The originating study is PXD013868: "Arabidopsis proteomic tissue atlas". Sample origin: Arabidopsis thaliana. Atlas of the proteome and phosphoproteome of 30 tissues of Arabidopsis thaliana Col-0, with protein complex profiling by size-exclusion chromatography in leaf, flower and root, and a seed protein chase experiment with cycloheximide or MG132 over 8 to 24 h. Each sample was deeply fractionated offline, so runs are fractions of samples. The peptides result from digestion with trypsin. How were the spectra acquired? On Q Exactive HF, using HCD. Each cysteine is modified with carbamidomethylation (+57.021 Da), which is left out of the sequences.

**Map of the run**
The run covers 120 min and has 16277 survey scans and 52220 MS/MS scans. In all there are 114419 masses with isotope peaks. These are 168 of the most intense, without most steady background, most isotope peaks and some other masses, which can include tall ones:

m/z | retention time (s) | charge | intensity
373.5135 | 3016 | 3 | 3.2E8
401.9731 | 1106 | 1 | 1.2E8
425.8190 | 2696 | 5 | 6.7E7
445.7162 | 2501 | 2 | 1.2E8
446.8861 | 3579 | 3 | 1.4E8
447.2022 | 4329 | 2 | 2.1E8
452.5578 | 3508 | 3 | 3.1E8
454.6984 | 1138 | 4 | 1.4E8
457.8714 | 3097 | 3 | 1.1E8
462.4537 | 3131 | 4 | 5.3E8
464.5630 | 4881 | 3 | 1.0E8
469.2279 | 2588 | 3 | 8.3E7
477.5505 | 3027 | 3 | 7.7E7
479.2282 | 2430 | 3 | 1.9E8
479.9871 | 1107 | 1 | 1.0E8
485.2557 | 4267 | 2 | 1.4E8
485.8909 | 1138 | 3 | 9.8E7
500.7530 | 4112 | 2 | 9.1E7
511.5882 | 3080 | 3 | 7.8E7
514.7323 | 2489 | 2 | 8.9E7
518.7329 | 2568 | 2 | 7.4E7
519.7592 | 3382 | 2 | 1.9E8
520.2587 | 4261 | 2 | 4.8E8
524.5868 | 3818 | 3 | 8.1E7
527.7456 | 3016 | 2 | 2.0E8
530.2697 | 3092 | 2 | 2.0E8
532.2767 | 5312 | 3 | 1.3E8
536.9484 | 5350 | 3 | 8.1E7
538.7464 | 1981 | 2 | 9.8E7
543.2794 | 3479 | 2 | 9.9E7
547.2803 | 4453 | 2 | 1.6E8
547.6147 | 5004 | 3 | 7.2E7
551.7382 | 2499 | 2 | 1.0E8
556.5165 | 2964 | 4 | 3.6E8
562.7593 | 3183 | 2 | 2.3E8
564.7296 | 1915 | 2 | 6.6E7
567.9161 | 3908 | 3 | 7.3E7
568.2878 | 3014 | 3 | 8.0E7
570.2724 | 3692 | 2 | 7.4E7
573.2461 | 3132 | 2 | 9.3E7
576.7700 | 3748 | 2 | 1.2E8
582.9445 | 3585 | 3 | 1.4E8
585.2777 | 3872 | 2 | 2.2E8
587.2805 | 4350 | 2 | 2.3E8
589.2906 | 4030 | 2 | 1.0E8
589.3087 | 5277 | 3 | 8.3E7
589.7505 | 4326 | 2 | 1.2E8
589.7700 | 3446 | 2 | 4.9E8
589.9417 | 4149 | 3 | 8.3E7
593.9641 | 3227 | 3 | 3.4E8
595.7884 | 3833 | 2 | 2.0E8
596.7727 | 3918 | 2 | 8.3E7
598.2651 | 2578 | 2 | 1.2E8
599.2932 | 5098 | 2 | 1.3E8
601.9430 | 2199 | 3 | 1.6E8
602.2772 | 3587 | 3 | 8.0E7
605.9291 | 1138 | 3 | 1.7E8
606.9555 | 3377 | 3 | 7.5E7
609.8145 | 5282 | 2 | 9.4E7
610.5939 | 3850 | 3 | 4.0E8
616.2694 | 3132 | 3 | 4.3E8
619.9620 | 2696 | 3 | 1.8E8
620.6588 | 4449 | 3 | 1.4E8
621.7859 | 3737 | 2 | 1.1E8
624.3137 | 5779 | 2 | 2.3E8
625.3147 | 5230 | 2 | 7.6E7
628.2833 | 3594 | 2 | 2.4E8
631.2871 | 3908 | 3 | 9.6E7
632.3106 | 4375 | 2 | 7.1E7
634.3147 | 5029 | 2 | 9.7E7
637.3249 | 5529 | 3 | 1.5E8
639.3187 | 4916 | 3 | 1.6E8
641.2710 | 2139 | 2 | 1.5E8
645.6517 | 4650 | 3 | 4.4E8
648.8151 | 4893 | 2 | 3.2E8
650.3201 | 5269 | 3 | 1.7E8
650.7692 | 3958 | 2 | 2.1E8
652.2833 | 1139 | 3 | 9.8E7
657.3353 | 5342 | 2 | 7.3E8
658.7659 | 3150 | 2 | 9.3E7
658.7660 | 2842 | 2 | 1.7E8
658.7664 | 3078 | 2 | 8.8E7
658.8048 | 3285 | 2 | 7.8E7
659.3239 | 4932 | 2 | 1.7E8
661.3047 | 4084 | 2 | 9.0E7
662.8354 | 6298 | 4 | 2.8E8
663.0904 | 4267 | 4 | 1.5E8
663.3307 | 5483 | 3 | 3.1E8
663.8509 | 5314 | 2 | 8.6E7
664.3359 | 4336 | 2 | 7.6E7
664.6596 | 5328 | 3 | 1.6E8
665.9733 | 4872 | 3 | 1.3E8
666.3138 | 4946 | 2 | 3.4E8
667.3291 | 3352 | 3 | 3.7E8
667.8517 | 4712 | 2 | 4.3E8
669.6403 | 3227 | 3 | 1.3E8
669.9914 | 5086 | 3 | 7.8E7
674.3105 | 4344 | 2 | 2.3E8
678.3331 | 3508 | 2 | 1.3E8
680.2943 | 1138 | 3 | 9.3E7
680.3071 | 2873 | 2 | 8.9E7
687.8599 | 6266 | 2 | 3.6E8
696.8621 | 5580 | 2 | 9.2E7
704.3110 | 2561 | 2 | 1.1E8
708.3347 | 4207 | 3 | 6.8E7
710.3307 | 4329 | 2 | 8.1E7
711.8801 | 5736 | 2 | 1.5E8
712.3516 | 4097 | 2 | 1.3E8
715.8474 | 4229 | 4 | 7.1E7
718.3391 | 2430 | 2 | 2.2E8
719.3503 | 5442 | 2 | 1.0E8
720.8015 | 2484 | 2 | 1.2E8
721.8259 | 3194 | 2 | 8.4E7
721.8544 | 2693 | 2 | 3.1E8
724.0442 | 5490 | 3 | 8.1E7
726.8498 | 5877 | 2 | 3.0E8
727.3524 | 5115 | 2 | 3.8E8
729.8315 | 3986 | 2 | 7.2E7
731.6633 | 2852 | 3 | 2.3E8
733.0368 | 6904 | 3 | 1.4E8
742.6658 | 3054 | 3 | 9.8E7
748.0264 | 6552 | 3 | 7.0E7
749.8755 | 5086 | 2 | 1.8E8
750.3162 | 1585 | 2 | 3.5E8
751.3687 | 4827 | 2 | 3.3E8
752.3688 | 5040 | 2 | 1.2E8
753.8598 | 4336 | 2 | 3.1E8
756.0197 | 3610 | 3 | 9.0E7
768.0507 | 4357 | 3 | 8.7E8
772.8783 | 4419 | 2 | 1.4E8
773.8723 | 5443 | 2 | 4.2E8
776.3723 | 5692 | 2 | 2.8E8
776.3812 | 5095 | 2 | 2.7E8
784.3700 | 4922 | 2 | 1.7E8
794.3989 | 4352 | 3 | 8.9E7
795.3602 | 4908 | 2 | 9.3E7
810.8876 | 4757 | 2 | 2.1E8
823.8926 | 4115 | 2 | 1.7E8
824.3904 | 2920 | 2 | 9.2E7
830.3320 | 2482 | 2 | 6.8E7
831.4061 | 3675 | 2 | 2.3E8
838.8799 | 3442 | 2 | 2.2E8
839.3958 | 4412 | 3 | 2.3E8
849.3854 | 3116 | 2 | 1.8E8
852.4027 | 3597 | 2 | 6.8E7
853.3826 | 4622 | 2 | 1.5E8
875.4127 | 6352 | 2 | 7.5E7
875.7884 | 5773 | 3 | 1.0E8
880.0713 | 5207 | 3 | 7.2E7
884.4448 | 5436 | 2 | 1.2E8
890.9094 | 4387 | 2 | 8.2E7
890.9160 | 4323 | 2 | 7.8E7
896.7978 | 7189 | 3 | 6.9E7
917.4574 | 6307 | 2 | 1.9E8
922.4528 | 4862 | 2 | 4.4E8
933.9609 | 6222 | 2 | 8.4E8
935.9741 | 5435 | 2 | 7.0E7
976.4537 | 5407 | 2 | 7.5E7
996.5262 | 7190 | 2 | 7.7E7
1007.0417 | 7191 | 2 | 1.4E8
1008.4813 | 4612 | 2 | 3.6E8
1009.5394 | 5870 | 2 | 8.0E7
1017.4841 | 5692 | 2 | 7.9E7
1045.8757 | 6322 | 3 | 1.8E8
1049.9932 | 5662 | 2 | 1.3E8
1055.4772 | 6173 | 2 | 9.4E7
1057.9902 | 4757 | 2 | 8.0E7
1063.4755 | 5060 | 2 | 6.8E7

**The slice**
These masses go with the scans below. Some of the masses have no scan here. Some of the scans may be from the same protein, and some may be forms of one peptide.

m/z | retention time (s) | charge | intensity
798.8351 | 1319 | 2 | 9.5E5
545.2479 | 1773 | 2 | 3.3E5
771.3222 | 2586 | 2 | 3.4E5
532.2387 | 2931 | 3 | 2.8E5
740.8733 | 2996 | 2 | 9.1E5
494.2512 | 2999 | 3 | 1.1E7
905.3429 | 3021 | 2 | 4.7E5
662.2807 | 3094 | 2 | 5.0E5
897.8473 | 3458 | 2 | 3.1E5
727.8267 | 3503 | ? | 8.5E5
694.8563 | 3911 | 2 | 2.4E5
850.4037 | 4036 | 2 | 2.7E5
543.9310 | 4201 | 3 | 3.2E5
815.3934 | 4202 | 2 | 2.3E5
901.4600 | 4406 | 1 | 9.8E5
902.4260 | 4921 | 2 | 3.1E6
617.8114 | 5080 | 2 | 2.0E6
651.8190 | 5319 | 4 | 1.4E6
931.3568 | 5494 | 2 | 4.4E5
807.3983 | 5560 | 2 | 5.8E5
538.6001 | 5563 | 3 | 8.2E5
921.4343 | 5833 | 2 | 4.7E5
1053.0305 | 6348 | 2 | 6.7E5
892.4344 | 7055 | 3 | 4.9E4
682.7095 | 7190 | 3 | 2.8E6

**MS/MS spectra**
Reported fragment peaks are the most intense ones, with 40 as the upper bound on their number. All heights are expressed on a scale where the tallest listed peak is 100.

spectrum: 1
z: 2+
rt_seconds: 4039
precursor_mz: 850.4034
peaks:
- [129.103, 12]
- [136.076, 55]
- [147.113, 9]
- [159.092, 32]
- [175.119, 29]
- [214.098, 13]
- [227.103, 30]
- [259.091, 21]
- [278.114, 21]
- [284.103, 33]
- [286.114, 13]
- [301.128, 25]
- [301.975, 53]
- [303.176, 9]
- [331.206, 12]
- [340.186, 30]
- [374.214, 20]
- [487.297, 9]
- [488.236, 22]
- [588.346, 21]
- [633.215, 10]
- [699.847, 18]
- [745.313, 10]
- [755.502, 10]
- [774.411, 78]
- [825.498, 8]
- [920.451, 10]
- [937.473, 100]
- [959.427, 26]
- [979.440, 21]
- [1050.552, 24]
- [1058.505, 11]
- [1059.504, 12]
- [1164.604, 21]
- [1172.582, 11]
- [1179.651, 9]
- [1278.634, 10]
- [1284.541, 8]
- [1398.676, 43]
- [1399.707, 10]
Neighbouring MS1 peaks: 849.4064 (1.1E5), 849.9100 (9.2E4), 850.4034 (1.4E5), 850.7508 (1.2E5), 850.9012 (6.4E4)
Putative peptide: EEYNNLYGETLAQR (0.99)
Identified fragments: 136.08 = imm Y | 175.12 = y1+ | 259.09 = b2+ | 278.11 = internal-YN | 303.18 = y2+ | 374.21 = y3+ | 487.30 = y4+ | 588.35 = y5+ | 633.22 = b5-NH3+ | 745.31 = b6-H2O+ | 774.41 = y7+ | 920.45 = y8-NH3+ | 937.47 = y8+ | 1050.55 = y9+ | 1164.60 = y10+ | 1278.63 = y11+

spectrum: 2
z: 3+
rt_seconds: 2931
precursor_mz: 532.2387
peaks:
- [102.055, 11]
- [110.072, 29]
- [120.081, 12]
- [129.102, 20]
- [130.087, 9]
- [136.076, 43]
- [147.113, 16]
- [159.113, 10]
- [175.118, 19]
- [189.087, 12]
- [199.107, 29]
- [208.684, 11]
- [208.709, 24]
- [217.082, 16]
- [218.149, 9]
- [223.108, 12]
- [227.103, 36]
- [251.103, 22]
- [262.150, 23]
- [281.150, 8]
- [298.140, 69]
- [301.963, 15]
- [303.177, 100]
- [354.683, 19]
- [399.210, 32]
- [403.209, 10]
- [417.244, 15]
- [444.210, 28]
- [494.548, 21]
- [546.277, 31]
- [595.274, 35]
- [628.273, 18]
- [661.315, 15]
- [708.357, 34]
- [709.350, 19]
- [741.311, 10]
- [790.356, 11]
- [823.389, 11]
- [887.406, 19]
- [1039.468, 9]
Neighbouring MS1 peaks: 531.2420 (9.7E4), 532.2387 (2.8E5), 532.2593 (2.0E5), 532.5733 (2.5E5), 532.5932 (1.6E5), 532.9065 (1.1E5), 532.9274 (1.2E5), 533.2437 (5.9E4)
Putative peptide: IPESESENYFHSR (0.90)
Identified fragments: 102.06 = imm E | 110.07 = imm H | 120.08 = imm F | 136.08 = imm Y | 175.12 = y1+ | 262.15 = y2+ | 399.21 = y3+ | 494.55 = y12+++ | 546.28 = y4+ | 628.27 = y10++ | 709.35 = y5+ | 741.31 = y12++ | 823.39 = y6+ | 1039.47 = y8+

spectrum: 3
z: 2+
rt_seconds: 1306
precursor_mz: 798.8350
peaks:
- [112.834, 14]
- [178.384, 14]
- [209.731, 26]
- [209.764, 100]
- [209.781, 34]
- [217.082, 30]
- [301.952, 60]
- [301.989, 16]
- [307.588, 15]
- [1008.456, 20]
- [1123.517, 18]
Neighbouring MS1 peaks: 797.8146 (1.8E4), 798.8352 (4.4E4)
Putative peptide: SEEENSSSQEEVSR (0.60) / other (0.40)
Identified fragments: 217.08 = b2+ | 1008.46 = y9+

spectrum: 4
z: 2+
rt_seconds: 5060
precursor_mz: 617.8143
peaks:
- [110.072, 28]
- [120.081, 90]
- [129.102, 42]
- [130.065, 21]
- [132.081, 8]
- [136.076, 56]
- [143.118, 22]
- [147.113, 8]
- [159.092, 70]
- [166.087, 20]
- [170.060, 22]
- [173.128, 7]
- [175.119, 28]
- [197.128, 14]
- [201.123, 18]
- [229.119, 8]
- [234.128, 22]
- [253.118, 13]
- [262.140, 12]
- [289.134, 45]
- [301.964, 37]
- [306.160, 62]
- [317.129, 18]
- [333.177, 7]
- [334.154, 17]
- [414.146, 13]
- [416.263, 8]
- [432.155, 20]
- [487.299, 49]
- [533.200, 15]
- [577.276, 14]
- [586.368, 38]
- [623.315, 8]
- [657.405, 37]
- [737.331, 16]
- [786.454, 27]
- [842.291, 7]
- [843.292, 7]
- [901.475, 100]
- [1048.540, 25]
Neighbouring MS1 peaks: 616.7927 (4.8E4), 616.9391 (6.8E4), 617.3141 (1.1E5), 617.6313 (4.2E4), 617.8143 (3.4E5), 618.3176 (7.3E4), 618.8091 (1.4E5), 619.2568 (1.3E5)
Putative peptide: WFDEAVAAGLR (0.99)
Identified fragments: 120.08 = imm F | 159.09 = imm W | 175.12 = y1+ | 306.16 = a2+ | 334.15 = b2+ | 416.26 = y4+ | 487.30 = y5+ | 586.37 = y6+ | 657.41 = y7+ | 786.45 = y8+ | 901.48 = y9+ | 1048.54 = y10+

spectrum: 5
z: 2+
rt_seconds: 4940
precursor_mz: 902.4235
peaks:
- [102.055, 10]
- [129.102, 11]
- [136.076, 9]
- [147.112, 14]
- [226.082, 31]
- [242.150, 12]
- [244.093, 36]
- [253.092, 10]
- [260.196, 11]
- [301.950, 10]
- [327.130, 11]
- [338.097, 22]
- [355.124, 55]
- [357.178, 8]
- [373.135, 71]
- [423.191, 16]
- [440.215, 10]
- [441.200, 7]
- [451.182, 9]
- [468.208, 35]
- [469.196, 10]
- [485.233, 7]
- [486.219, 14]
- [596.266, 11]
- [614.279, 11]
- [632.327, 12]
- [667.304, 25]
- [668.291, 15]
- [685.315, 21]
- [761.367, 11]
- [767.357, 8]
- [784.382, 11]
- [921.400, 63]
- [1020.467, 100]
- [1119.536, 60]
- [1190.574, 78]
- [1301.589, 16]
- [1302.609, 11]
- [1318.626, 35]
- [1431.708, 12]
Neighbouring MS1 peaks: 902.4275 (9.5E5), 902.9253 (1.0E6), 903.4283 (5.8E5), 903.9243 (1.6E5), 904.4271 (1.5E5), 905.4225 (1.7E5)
Putative peptide: ENELQAVVCENEELK (0.99)
Identified fragments: 102.06 = a1+ | 129.10 = y1-H2O+ | 147.11 = y1+ | 226.08 = b2-H2O+ | 242.15 = internal-LQ | 244.09 = b2+ | 260.20 = y2+ | 355.12 = b3-H2O+ | 357.18 = internal-NEL | 373.14 = b3+ | 468.21 = b4-H2O+ | 469.20 = b4-NH3+ | 485.23 = internal-NELQ | 486.22 = b4+ | 596.27 = b5-H2O+ | 614.28 = b5+ | 632.33 = y5+ | 667.30 = b6-H2O+ | 668.29 = b6-NH3+ | 685.32 = b6+ | 761.37 = y6+ | 767.36 = b7-NH3+ | 784.38 = b7+ | 921.40 = y7+ | 1020.47 = y8+ | 1119.54 = y9+ | 1190.57 = y10+ | 1318.63 = y11+ | 1431.71 = y12+

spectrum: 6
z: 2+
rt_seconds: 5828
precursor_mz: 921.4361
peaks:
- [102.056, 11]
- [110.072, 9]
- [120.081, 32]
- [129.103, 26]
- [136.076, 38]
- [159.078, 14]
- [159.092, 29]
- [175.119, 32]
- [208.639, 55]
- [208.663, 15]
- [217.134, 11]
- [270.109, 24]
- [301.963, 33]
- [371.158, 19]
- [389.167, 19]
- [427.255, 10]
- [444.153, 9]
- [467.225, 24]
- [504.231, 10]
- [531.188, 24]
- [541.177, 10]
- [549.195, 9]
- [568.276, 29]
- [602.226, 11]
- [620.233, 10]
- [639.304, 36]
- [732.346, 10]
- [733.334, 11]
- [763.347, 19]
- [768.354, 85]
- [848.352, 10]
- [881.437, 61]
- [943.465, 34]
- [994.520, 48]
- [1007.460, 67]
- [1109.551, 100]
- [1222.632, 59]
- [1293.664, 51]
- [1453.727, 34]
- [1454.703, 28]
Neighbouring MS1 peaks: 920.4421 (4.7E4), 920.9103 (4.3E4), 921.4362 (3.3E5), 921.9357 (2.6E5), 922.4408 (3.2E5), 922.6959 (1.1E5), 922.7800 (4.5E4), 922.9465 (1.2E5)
Putative peptide: ASETCALDLIEATYER (0.99)
Identified fragments: 102.06 = imm E | 136.08 = imm Y | 159.08 = b2+ | 175.12 = y1+ | 270.11 = b3-H2O+ | 371.16 = b4-H2O+ | 389.17 = b4+ | 427.26 = internal-LIEA | 467.23 = y3+ | 531.19 = b5-H2O+ | 549.20 = b5+ | 568.28 = y4+ | 602.23 = b6-H2O+ | 620.23 = b6+ | 639.30 = y5+ | 768.35 = y6+ | 848.35 = b8+ | 881.44 = y7+ | 994.52 = y8+ | 1109.55 = y9+ | 1222.63 = y10+ | 1293.66 = y11+ | 1453.73 = y12+

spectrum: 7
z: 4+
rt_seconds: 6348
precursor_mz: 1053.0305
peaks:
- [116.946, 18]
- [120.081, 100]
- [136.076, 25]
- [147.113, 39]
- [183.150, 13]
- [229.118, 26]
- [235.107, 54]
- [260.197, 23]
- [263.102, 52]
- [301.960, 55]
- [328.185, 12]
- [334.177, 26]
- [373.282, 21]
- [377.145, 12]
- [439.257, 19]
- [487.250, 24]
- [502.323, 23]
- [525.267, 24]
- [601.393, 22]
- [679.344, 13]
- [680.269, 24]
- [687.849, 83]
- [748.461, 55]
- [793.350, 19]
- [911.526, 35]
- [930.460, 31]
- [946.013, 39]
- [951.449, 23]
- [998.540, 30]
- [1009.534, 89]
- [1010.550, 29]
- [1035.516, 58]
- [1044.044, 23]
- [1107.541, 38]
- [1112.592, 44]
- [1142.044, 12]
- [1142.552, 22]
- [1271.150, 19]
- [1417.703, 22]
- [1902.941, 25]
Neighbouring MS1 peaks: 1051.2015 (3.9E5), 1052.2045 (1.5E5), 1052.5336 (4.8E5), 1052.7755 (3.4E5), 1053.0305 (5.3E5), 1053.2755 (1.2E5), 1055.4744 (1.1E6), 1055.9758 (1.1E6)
Putative peptide: none found

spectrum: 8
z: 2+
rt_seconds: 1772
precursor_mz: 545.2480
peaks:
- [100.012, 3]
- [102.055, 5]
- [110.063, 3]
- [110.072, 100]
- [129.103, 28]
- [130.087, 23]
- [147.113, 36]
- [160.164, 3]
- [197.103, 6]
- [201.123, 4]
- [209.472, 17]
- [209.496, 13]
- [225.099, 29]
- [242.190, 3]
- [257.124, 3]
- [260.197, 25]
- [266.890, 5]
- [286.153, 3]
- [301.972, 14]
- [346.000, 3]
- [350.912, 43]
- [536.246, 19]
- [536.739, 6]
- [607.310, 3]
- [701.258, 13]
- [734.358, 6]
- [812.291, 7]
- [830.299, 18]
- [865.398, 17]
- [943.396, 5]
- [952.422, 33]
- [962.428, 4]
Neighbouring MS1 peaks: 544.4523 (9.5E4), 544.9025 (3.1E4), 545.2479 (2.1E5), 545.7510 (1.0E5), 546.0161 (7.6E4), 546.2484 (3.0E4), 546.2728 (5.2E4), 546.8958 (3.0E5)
Putative peptide: HSMTEDEIK (0.99)
Identified fragments: 102.06 = imm E | 110.07 = imm H | 129.10 = y1-H2O+ | 130.09 = y1-NH3+ | 147.11 = y1+ | 197.10 = a2+ | 225.10 = b2+ | 260.20 = y2+ | 536.25 = prec-H2O++ | 536.74 = prec-NH3++ | 701.26 = b6+ | 734.36 = y6+ | 812.29 = b7-H2O+ | 830.30 = b7+ | 865.40 = y7+ | 943.40 = b8+ | 952.42 = y8+

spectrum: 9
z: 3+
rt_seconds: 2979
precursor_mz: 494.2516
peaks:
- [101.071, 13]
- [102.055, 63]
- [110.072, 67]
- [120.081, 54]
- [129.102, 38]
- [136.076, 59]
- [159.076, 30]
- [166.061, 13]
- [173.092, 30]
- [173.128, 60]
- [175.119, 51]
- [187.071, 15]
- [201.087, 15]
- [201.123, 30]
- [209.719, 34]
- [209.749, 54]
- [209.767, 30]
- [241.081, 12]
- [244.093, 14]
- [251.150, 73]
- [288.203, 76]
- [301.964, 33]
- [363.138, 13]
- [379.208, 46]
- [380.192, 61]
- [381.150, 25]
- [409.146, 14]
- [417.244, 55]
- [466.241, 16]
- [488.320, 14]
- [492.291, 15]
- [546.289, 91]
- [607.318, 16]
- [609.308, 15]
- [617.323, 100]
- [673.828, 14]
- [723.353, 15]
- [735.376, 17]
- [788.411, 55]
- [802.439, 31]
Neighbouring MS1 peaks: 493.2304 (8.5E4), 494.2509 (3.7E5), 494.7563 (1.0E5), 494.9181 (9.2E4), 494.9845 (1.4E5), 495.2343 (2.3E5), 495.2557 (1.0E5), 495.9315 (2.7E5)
Putative peptide: LQHIDQEAEELR (0.99)
Identified fragments: 101.07 = imm Q | 102.06 = imm E | 110.07 = imm H | 175.12 = y1+ | 288.20 = y2+ | 379.21 = b3+ | 417.24 = y3+ | 492.29 = b4+ | 546.29 = y4+ | 607.32 = b5+ | 617.32 = y5+ | 735.38 = b6+

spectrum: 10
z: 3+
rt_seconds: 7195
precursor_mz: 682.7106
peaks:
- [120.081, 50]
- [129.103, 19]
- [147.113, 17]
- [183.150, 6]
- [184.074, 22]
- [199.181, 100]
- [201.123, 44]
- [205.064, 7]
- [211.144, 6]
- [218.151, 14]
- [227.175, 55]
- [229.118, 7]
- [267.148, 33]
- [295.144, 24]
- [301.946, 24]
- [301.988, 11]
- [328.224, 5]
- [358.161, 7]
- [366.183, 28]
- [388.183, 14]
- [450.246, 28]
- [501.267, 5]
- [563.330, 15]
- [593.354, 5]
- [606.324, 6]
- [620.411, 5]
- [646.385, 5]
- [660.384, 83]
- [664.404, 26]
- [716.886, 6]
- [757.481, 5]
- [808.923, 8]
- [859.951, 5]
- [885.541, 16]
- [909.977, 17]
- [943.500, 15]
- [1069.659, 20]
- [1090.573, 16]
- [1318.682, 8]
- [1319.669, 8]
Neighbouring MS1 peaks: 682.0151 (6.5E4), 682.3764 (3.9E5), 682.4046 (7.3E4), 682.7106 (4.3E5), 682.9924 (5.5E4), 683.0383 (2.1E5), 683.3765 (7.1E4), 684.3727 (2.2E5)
Putative peptide: ILTTNAIDIFHTVVSAMAK selected as M+1 (0.99)
Identified fragments: 120.08 = imm F | 129.10 = y1-H2O+ | 147.11 = y1+ | 199.18 = a2+ | 201.12 = y2-NH3+ | 218.15 = y2+ | 227.18 = b2+ | 229.12 = internal-ID | 328.22 = b3+ | 388.18 = internal-TTNA | 606.32 = y6+ | 808.92 = y15++ | 909.98 = y17++ | 943.50 = y9+ | 1090.57 = y10+ | 1318.68 = y12+

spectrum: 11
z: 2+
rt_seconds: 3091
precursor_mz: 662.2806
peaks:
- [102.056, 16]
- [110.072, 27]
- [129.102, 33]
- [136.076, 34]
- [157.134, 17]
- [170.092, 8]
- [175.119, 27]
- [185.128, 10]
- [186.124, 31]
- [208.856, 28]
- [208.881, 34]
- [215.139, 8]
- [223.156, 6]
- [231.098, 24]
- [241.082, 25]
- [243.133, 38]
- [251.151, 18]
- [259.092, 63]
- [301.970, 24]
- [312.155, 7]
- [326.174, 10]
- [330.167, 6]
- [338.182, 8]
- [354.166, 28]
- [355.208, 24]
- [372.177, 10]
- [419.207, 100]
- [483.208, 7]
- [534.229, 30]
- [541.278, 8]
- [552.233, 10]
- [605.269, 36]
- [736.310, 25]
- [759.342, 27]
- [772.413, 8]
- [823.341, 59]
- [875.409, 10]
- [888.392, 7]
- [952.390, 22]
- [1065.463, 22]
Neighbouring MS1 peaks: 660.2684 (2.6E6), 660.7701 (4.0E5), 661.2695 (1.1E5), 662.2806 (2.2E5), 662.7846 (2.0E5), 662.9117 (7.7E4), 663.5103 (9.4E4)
Putative peptide: EELESMADPM(ox)R (0.99)
Identified fragments: 102.06 = a1+ | 175.12 = y1+ | 215.14 = internal-EL-CO | 231.10 = a2+ | 241.08 = b2-H2O+ | 243.13 = internal-EL | 259.09 = b2+ | 312.16 = internal-LES-H2O | 330.17 = internal-LES | 354.17 = b3-H2O+ | 355.21 = y3-CH4SO+ | 372.18 = b3+ | 419.21 = y3+ | 483.21 = b4-H2O+ | 534.23 = y4+ | 605.27 = y5+ | 736.31 = y6+ | 759.34 = y7-CH4SO+ | 823.34 = y7+ | 952.39 = y8+ | 1065.46 = y9+

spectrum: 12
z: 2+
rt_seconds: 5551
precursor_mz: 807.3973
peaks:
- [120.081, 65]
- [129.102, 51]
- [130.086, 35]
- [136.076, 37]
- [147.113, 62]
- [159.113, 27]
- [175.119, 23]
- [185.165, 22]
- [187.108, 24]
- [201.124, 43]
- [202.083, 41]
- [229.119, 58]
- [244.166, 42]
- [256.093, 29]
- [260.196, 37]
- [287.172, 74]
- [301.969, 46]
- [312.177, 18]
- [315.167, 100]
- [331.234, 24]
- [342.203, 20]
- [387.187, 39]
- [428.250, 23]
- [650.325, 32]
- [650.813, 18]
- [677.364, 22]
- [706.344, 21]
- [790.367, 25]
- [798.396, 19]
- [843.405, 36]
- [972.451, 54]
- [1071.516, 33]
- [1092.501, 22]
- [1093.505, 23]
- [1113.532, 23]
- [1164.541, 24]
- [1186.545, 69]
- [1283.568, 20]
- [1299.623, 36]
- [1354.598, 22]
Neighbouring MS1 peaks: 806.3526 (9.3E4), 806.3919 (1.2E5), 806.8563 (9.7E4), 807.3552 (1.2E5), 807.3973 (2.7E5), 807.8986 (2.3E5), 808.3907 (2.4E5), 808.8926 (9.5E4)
Putative peptide: SGGLLDVEHDMEALK (0.99)
Identified fragments: 129.10 = y1-H2O+ | 130.09 = y1-NH3+ | 147.11 = y1+ | 201.12 = internal-LD-CO | 202.08 = b3+ | 229.12 = internal-LD | 260.20 = y2+ | 287.17 = a4+ | 315.17 = b4+ | 331.23 = y3+ | 342.20 = internal-LLD | 428.25 = b5+ | 706.34 = y6+ | 798.40 = prec-H2O++ | 843.41 = y7+ | 972.45 = y8+ | 1071.52 = y9+ | 1186.55 = y10+ | 1283.57 = b12+ | 1299.62 = y11+ | 1354.60 = b13+

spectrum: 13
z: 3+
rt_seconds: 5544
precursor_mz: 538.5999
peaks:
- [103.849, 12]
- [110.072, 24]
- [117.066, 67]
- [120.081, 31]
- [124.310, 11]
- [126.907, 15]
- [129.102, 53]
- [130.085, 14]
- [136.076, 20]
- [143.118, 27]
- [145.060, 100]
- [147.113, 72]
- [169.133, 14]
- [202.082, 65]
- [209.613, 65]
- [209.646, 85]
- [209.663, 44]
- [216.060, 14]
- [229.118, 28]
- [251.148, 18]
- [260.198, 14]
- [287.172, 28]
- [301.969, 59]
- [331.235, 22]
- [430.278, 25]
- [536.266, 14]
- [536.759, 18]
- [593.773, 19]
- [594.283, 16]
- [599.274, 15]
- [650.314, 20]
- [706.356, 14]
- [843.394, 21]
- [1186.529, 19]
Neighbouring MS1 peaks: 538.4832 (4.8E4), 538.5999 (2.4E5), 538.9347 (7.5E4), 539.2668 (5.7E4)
Same neutral mass as scan 12, in a different charge state and at about the same time. Shared peaks include that scan's b3+, y1+, y2+, y3+, y6+, y7+ and y10+.
Putative peptide: SGGLLDVEHDMEALK (0.99)
Identified fragments: 110.07 = imm H | 117.07 = a2+ | 129.10 = y1-H2O+ | 130.09 = y1-NH3+ | 145.06 = b2+ | 147.11 = y1+ | 202.08 = b3+ | 229.12 = internal-LD | 260.20 = y2+ | 331.24 = y3+ | 536.27 = y9++ | 593.77 = y10++ | 650.31 = y11++ | 706.36 = y6+ | 843.39 = y7+ | 1186.53 = y10+

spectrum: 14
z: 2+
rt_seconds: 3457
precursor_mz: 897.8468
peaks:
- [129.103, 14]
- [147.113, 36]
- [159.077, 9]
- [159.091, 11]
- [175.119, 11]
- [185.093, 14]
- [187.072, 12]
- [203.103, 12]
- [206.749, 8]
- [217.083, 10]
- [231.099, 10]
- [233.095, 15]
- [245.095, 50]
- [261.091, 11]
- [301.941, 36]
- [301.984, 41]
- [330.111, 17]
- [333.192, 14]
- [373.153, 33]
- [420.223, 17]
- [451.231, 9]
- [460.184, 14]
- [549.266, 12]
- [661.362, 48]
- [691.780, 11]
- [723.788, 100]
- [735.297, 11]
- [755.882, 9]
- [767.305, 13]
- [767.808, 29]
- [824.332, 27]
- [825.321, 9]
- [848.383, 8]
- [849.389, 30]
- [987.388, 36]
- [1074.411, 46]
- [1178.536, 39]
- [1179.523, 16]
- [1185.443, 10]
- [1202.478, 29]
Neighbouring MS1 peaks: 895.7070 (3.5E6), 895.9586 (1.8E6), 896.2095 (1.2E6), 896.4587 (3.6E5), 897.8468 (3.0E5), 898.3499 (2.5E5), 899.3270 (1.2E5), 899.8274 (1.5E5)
Putative peptide: EMSPM(ox)QSYCDESWK selected as M+1 (0.99)
Identified fragments: 129.10 = y1-H2O+ | 147.11 = y1+ | 159.09 = imm W | 185.09 = internal-SP | 217.08 = internal-ES | 233.10 = a2+ | 245.10 = internal-PM(ox) | 261.09 = b2+ | 330.11 = b3-H2O+ | 333.19 = y2+ | 373.15 = internal-PM(ox)Q | 420.22 = y3+ | 460.18 = internal-SPM(ox)Q | 549.27 = y4+ | 723.79 = y11++ | 767.31 = y12++ | 767.81 = y12++ 13C | 824.33 = y6+ | 987.39 = y7+ | 1074.41 = y8+ | 1185.44 = y9-NH3+ | 1202.48 = y9+

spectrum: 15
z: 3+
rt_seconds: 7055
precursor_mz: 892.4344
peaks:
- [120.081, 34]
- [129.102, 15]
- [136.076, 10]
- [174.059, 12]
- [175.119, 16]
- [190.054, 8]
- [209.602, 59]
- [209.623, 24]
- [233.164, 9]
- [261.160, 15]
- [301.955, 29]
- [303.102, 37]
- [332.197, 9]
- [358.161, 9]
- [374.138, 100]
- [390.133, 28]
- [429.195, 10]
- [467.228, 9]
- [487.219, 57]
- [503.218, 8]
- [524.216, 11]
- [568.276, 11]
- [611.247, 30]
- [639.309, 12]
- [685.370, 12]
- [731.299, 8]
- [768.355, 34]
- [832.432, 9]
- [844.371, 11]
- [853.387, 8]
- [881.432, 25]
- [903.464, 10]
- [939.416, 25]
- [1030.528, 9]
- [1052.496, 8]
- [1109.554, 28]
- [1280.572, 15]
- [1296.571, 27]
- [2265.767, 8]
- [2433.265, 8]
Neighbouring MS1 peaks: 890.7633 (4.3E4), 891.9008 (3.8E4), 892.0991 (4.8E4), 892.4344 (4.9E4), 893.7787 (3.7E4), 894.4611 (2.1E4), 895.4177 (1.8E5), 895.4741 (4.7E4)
Putative peptide: RSN(deam)GAVVFASETCALDLIEATYER selected as M+2 (0.90)
Identified fragments: 120.08 = imm F | 136.08 = imm Y | 175.12 = y1+ | 467.23 = y3+ | 487.22 = b5+ | 568.28 = y4+ | 639.31 = y5+ | 685.37 = b7+ | 768.36 = y6+ | 832.43 = b8+ | 881.43 = y7+ | 903.46 = b9+ | 1109.55 = y9+

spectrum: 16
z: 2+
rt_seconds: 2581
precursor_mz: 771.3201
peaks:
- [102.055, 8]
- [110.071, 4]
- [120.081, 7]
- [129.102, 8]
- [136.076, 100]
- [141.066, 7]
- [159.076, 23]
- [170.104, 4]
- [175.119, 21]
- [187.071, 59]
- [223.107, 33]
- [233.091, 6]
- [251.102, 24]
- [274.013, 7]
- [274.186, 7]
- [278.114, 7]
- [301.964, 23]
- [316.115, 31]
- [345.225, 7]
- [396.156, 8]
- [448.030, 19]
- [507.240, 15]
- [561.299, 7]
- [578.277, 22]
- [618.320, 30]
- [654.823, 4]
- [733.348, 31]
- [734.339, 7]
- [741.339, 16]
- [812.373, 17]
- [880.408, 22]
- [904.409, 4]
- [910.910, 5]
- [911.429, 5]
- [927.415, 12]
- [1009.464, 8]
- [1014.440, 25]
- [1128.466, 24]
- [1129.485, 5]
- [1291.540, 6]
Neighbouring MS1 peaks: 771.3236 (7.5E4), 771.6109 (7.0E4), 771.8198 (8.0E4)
Putative peptide: YSYNSDAYAGDTSK (0.99)
Identified fragments: 129.10 = y1-H2O+ | 136.08 = imm Y | 159.08 = internal-DA-CO | 187.07 = internal-DA | 223.11 = a2+ | 233.09 = b2-H2O+ | 251.10 = b2+ | 278.11 = internal-YN | 396.16 = b3-H2O+ | 507.24 = y5+ | 578.28 = y6+ | 741.34 = y7+ | 812.37 = y8+ | 1014.44 = y10+ | 1291.54 = y12+

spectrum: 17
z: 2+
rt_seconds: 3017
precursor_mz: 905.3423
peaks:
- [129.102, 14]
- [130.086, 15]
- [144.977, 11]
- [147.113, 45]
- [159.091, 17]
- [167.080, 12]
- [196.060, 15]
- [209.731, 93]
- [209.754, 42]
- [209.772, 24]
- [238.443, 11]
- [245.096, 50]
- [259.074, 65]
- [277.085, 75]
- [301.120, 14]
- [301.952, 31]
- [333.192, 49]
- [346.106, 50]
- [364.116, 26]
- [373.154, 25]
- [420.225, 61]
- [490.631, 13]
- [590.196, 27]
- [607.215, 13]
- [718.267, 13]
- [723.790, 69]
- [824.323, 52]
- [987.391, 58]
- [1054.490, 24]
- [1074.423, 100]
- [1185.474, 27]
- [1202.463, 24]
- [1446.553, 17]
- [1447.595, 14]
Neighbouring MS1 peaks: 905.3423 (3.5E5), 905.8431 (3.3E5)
Putative peptide: EM(ox)SPM(ox)QSYCDESWK (0.99)
Identified fragments: 129.10 = y1-H2O+ | 130.09 = y1-NH3+ | 147.11 = y1+ | 159.09 = imm W | 245.10 = internal-PM(ox) | 259.07 = b2-H2O+ | 277.09 = b2+ | 333.19 = y2+ | 346.11 = b3-H2O+ | 364.12 = b3+ | 373.15 = internal-PM(ox)Q | 420.23 = y3+ | 590.20 = b5-H2O+ | 718.27 = b6-H2O+ | 723.79 = y11++ | 824.32 = y6+ | 987.39 = y7+ | 1074.42 = y8+ | 1185.47 = y9-NH3+ | 1202.46 = y9+ | 1446.55 = y11+

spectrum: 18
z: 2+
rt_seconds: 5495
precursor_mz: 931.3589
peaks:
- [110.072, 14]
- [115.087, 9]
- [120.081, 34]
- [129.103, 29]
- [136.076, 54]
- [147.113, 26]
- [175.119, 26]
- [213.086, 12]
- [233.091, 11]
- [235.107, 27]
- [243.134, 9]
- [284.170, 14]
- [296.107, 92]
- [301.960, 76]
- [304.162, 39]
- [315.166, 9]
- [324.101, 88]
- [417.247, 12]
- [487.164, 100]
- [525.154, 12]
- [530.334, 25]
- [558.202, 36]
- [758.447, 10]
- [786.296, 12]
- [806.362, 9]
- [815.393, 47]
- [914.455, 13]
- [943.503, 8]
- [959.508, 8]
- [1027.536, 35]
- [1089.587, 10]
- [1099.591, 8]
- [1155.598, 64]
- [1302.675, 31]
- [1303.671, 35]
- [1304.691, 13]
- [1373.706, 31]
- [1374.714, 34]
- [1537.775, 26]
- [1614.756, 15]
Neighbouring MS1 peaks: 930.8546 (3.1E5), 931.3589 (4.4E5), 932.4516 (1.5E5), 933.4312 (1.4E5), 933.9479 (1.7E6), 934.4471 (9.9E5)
Putative peptide: unidentified
A peptide near this m/z would explain some peaks: CYYAFGALVSEDLSHK (2+), giving 147.11 = y1+ | 284.17 = y2+ | 324.10 = b2+ | 487.16 = b3+ | 558.20 = b4+ | 815.39 = y7+ | 914.46 = y8+ | 1027.54 = y9+ | 1155.60 = y11+ | 1302.68 = y12+ | 1373.71 = y13+

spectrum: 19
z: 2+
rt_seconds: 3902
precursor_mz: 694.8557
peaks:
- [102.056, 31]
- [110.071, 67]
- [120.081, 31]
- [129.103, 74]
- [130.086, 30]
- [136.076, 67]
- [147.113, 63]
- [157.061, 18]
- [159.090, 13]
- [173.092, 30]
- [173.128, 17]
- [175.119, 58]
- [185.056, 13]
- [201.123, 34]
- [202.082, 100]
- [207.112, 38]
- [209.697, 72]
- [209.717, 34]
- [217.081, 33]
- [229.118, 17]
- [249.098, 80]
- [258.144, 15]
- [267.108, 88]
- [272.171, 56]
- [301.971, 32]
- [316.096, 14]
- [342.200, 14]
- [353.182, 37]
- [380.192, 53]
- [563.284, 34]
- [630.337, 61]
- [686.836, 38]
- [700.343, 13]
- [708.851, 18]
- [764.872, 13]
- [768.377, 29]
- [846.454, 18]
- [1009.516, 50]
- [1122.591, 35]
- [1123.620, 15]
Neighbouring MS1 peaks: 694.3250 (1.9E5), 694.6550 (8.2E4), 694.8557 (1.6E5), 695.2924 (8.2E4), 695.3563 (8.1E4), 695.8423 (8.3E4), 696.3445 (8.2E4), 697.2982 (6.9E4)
Putative peptide: EHIYSLEQLEK (0.99)
Identified fragments: 102.06 = a1+ | 110.07 = imm H | 129.10 = y1-H2O+ | 130.09 = y1-NH3+ | 136.08 = imm Y | 147.11 = y1+ | 173.13 = internal-SL-CO | 201.12 = internal-SL | 249.10 = b2-H2O+ | 258.14 = y2-H2O+ | 267.11 = b2+ | 380.19 = b3+ | 630.34 = y10++ | 846.45 = y7+ | 1009.52 = y8+ | 1122.59 = y9+

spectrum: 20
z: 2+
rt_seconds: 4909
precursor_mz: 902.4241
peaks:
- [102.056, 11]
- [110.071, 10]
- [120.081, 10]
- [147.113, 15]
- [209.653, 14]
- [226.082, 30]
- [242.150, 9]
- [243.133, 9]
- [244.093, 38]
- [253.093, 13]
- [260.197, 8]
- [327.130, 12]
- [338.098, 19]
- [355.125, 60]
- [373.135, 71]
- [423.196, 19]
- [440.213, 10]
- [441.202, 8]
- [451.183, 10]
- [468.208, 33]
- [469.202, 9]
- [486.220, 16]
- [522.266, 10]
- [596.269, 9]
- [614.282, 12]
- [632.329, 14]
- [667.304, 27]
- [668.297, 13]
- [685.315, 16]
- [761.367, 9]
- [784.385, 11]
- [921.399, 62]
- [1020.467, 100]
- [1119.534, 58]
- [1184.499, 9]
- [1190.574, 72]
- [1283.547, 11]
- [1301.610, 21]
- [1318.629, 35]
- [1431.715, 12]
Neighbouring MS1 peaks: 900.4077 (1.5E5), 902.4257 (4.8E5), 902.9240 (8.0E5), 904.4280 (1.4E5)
Same precursor as scan 5. Shared peaks include scan 5's y5+, y6+, y7+, y8+, y9+, y10+, y11+ and y12+.
Putative peptide: ENELQAVVCENEELK (0.99)
Identified fragments: 102.06 = a1+ | 147.11 = y1+ | 226.08 = b2-H2O+ | 242.15 = internal-LQ | 243.13 = internal-EL | 244.09 = b2+ | 260.20 = y2+ | 355.13 = b3-H2O+ | 373.14 = b3+ | 468.21 = b4-H2O+ | 486.22 = b4+ | 596.27 = b5-H2O+ | 614.28 = b5+ | 632.33 = y5+ | 667.30 = b6-H2O+ | 685.32 = b6+ | 761.37 = y6+ | 784.39 = b7+ | 921.40 = y7+ | 1020.47 = y8+ | 1119.53 = y9+ | 1190.57 = y10+ | 1301.61 = y11-NH3+ | 1318.63 = y11+ | 1431.72 = y12+

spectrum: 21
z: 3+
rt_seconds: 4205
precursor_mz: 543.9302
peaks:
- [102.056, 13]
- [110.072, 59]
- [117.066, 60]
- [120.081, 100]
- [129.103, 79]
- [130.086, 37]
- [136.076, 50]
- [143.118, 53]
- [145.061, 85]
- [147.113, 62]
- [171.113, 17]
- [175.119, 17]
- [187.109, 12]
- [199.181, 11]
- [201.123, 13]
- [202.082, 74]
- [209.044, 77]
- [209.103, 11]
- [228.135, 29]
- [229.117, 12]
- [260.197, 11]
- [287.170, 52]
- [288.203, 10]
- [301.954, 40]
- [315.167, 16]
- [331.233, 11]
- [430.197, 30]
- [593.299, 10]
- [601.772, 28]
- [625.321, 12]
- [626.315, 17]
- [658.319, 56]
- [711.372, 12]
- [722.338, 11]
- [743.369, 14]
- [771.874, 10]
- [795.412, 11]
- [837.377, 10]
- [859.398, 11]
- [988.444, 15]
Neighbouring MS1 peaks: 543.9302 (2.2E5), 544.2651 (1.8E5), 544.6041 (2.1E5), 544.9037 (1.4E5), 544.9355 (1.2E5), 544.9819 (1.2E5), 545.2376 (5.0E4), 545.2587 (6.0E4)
Against scan 12, the neutral mass is about 15.99 Da heavier. Recurring here: scan 12's b3+, b4+, y1+, y2+ and y3+. Shifted by that mass: scan 12's y6+ to 722.34, y7+ to 859.40, y8+ to 988.44.
Putative peptide: SGGLLDVEHDM(ox)EALK (0.99)
Identified fragments: 102.06 = imm E | 110.07 = imm H | 117.07 = a2+ | 129.10 = y1-H2O+ | 130.09 = y1-NH3+ | 143.12 = internal-GL-CO | 145.06 = b2+ | 147.11 = y1+ | 171.11 = internal-GL | 201.12 = internal-LD-CO | 202.08 = b3+ | 228.14 = internal-GGL | 229.12 = internal-LD | 260.20 = y2+ | 287.17 = a4+ | 315.17 = b4+ | 331.23 = y3+ | 430.20 = y7++ | 601.77 = y10++ | 626.32 = y11-CH4SO++ | 658.32 = y11++ | 711.37 = y13-CH4SO++ | 722.34 = y6+ | 743.37 = y13++ | 771.87 = y14++ | 859.40 = y7+ | 988.44 = y8+

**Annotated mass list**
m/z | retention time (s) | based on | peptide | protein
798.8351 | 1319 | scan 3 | SEEENSSSQEEVSR (uncertain) | At1g65010, if the peptide is right
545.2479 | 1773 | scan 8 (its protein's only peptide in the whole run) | HSMTEDEIK | URGT1 (or a close relative) (rests on one peptide)
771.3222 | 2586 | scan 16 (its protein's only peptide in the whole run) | YSYNSDAYAGDTSK | hypothetical protein (A0A7G2F8F8) (rests on one peptide)
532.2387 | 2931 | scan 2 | IPESESENYFHSR | PPOX1
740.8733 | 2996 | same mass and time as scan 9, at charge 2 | LQHIDQEAEELR | At1g65010
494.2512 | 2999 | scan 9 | LQHIDQEAEELR | At1g65010
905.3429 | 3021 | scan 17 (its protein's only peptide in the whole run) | EM(ox)SPM(ox)QSYCDESWK | hypothetical protein (A0A7G2DQ94) (rests on one peptide)
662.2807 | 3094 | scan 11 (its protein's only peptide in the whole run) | EELESMADPM(ox)R | Expressed protein (Q9SJR4) (rests on one peptide)
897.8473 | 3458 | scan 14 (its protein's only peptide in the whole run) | EMSPM(ox)QSYCDESWK selected as M+1 | hypothetical protein (A0A7G2DQ94) (rests on one peptide)
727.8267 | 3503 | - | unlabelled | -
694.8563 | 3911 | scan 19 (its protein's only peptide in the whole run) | EHIYSLEQLEK | PHR1 (rests on one peptide)
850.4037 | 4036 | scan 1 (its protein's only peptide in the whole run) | EEYNNLYGETLAQR | ANN4 (rests on one peptide)
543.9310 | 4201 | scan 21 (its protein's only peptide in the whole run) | SGGLLDVEHDM(ox)EALK | TS1 (rests on one peptide)
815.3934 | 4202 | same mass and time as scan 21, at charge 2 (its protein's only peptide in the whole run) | SGGLLDVEHDM(ox)EALK | TS1 (rests on one peptide)
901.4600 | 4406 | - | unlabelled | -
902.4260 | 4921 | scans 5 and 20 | ENELQAVVCENEELK | At1g65010
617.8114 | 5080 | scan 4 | WFDEAVAAGLR | PPOX1
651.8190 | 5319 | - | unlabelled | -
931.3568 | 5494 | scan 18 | unlabelled | -
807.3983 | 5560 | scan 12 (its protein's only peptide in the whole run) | SGGLLDVEHDMEALK | TS1 (rests on one peptide)
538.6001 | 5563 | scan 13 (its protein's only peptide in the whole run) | SGGLLDVEHDMEALK | TS1 (rests on one peptide)
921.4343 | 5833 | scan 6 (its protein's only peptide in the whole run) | ASETCALDLIEATYER | ASE2 (or a close relative) (rests on one peptide)
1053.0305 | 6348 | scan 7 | unlabelled | -
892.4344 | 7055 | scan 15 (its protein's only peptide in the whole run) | RSN(deam)GAVVFASETCALDLIEATYER selected as M+2 | ASE2 (or a close relative) (rests on one peptide)
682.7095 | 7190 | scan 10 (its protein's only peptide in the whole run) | ILTTNAIDIFHTVVSAMAK selected as M+1 | PME4 (rests on one peptide)

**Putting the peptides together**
- Scans 2 and 4: 2 peptides of Pyridoxine/pyridoxamine 5'-phosphate oxidase 1, chloroplastic (PPOX1, Q9LTX3). These scans cover residues 345-355 and 428-440 of its 530 residues.
- Scans 5, 9 and 20: 2 peptides of Putative WEB family protein At1g65010, chloroplastic (At1g65010, F4I8B9). These scans cover residues 777-788 and 1002-1016 of its 1345 residues. Scan 3 may belong here too.
- Scans 6 and 15: 2 peptides of Amidophosphoribosyltransferase 2, chloroplastic (ASE2, Q9STG9). These scans cover residues 271-294 of its 561 residues. Each could also come from a close relative.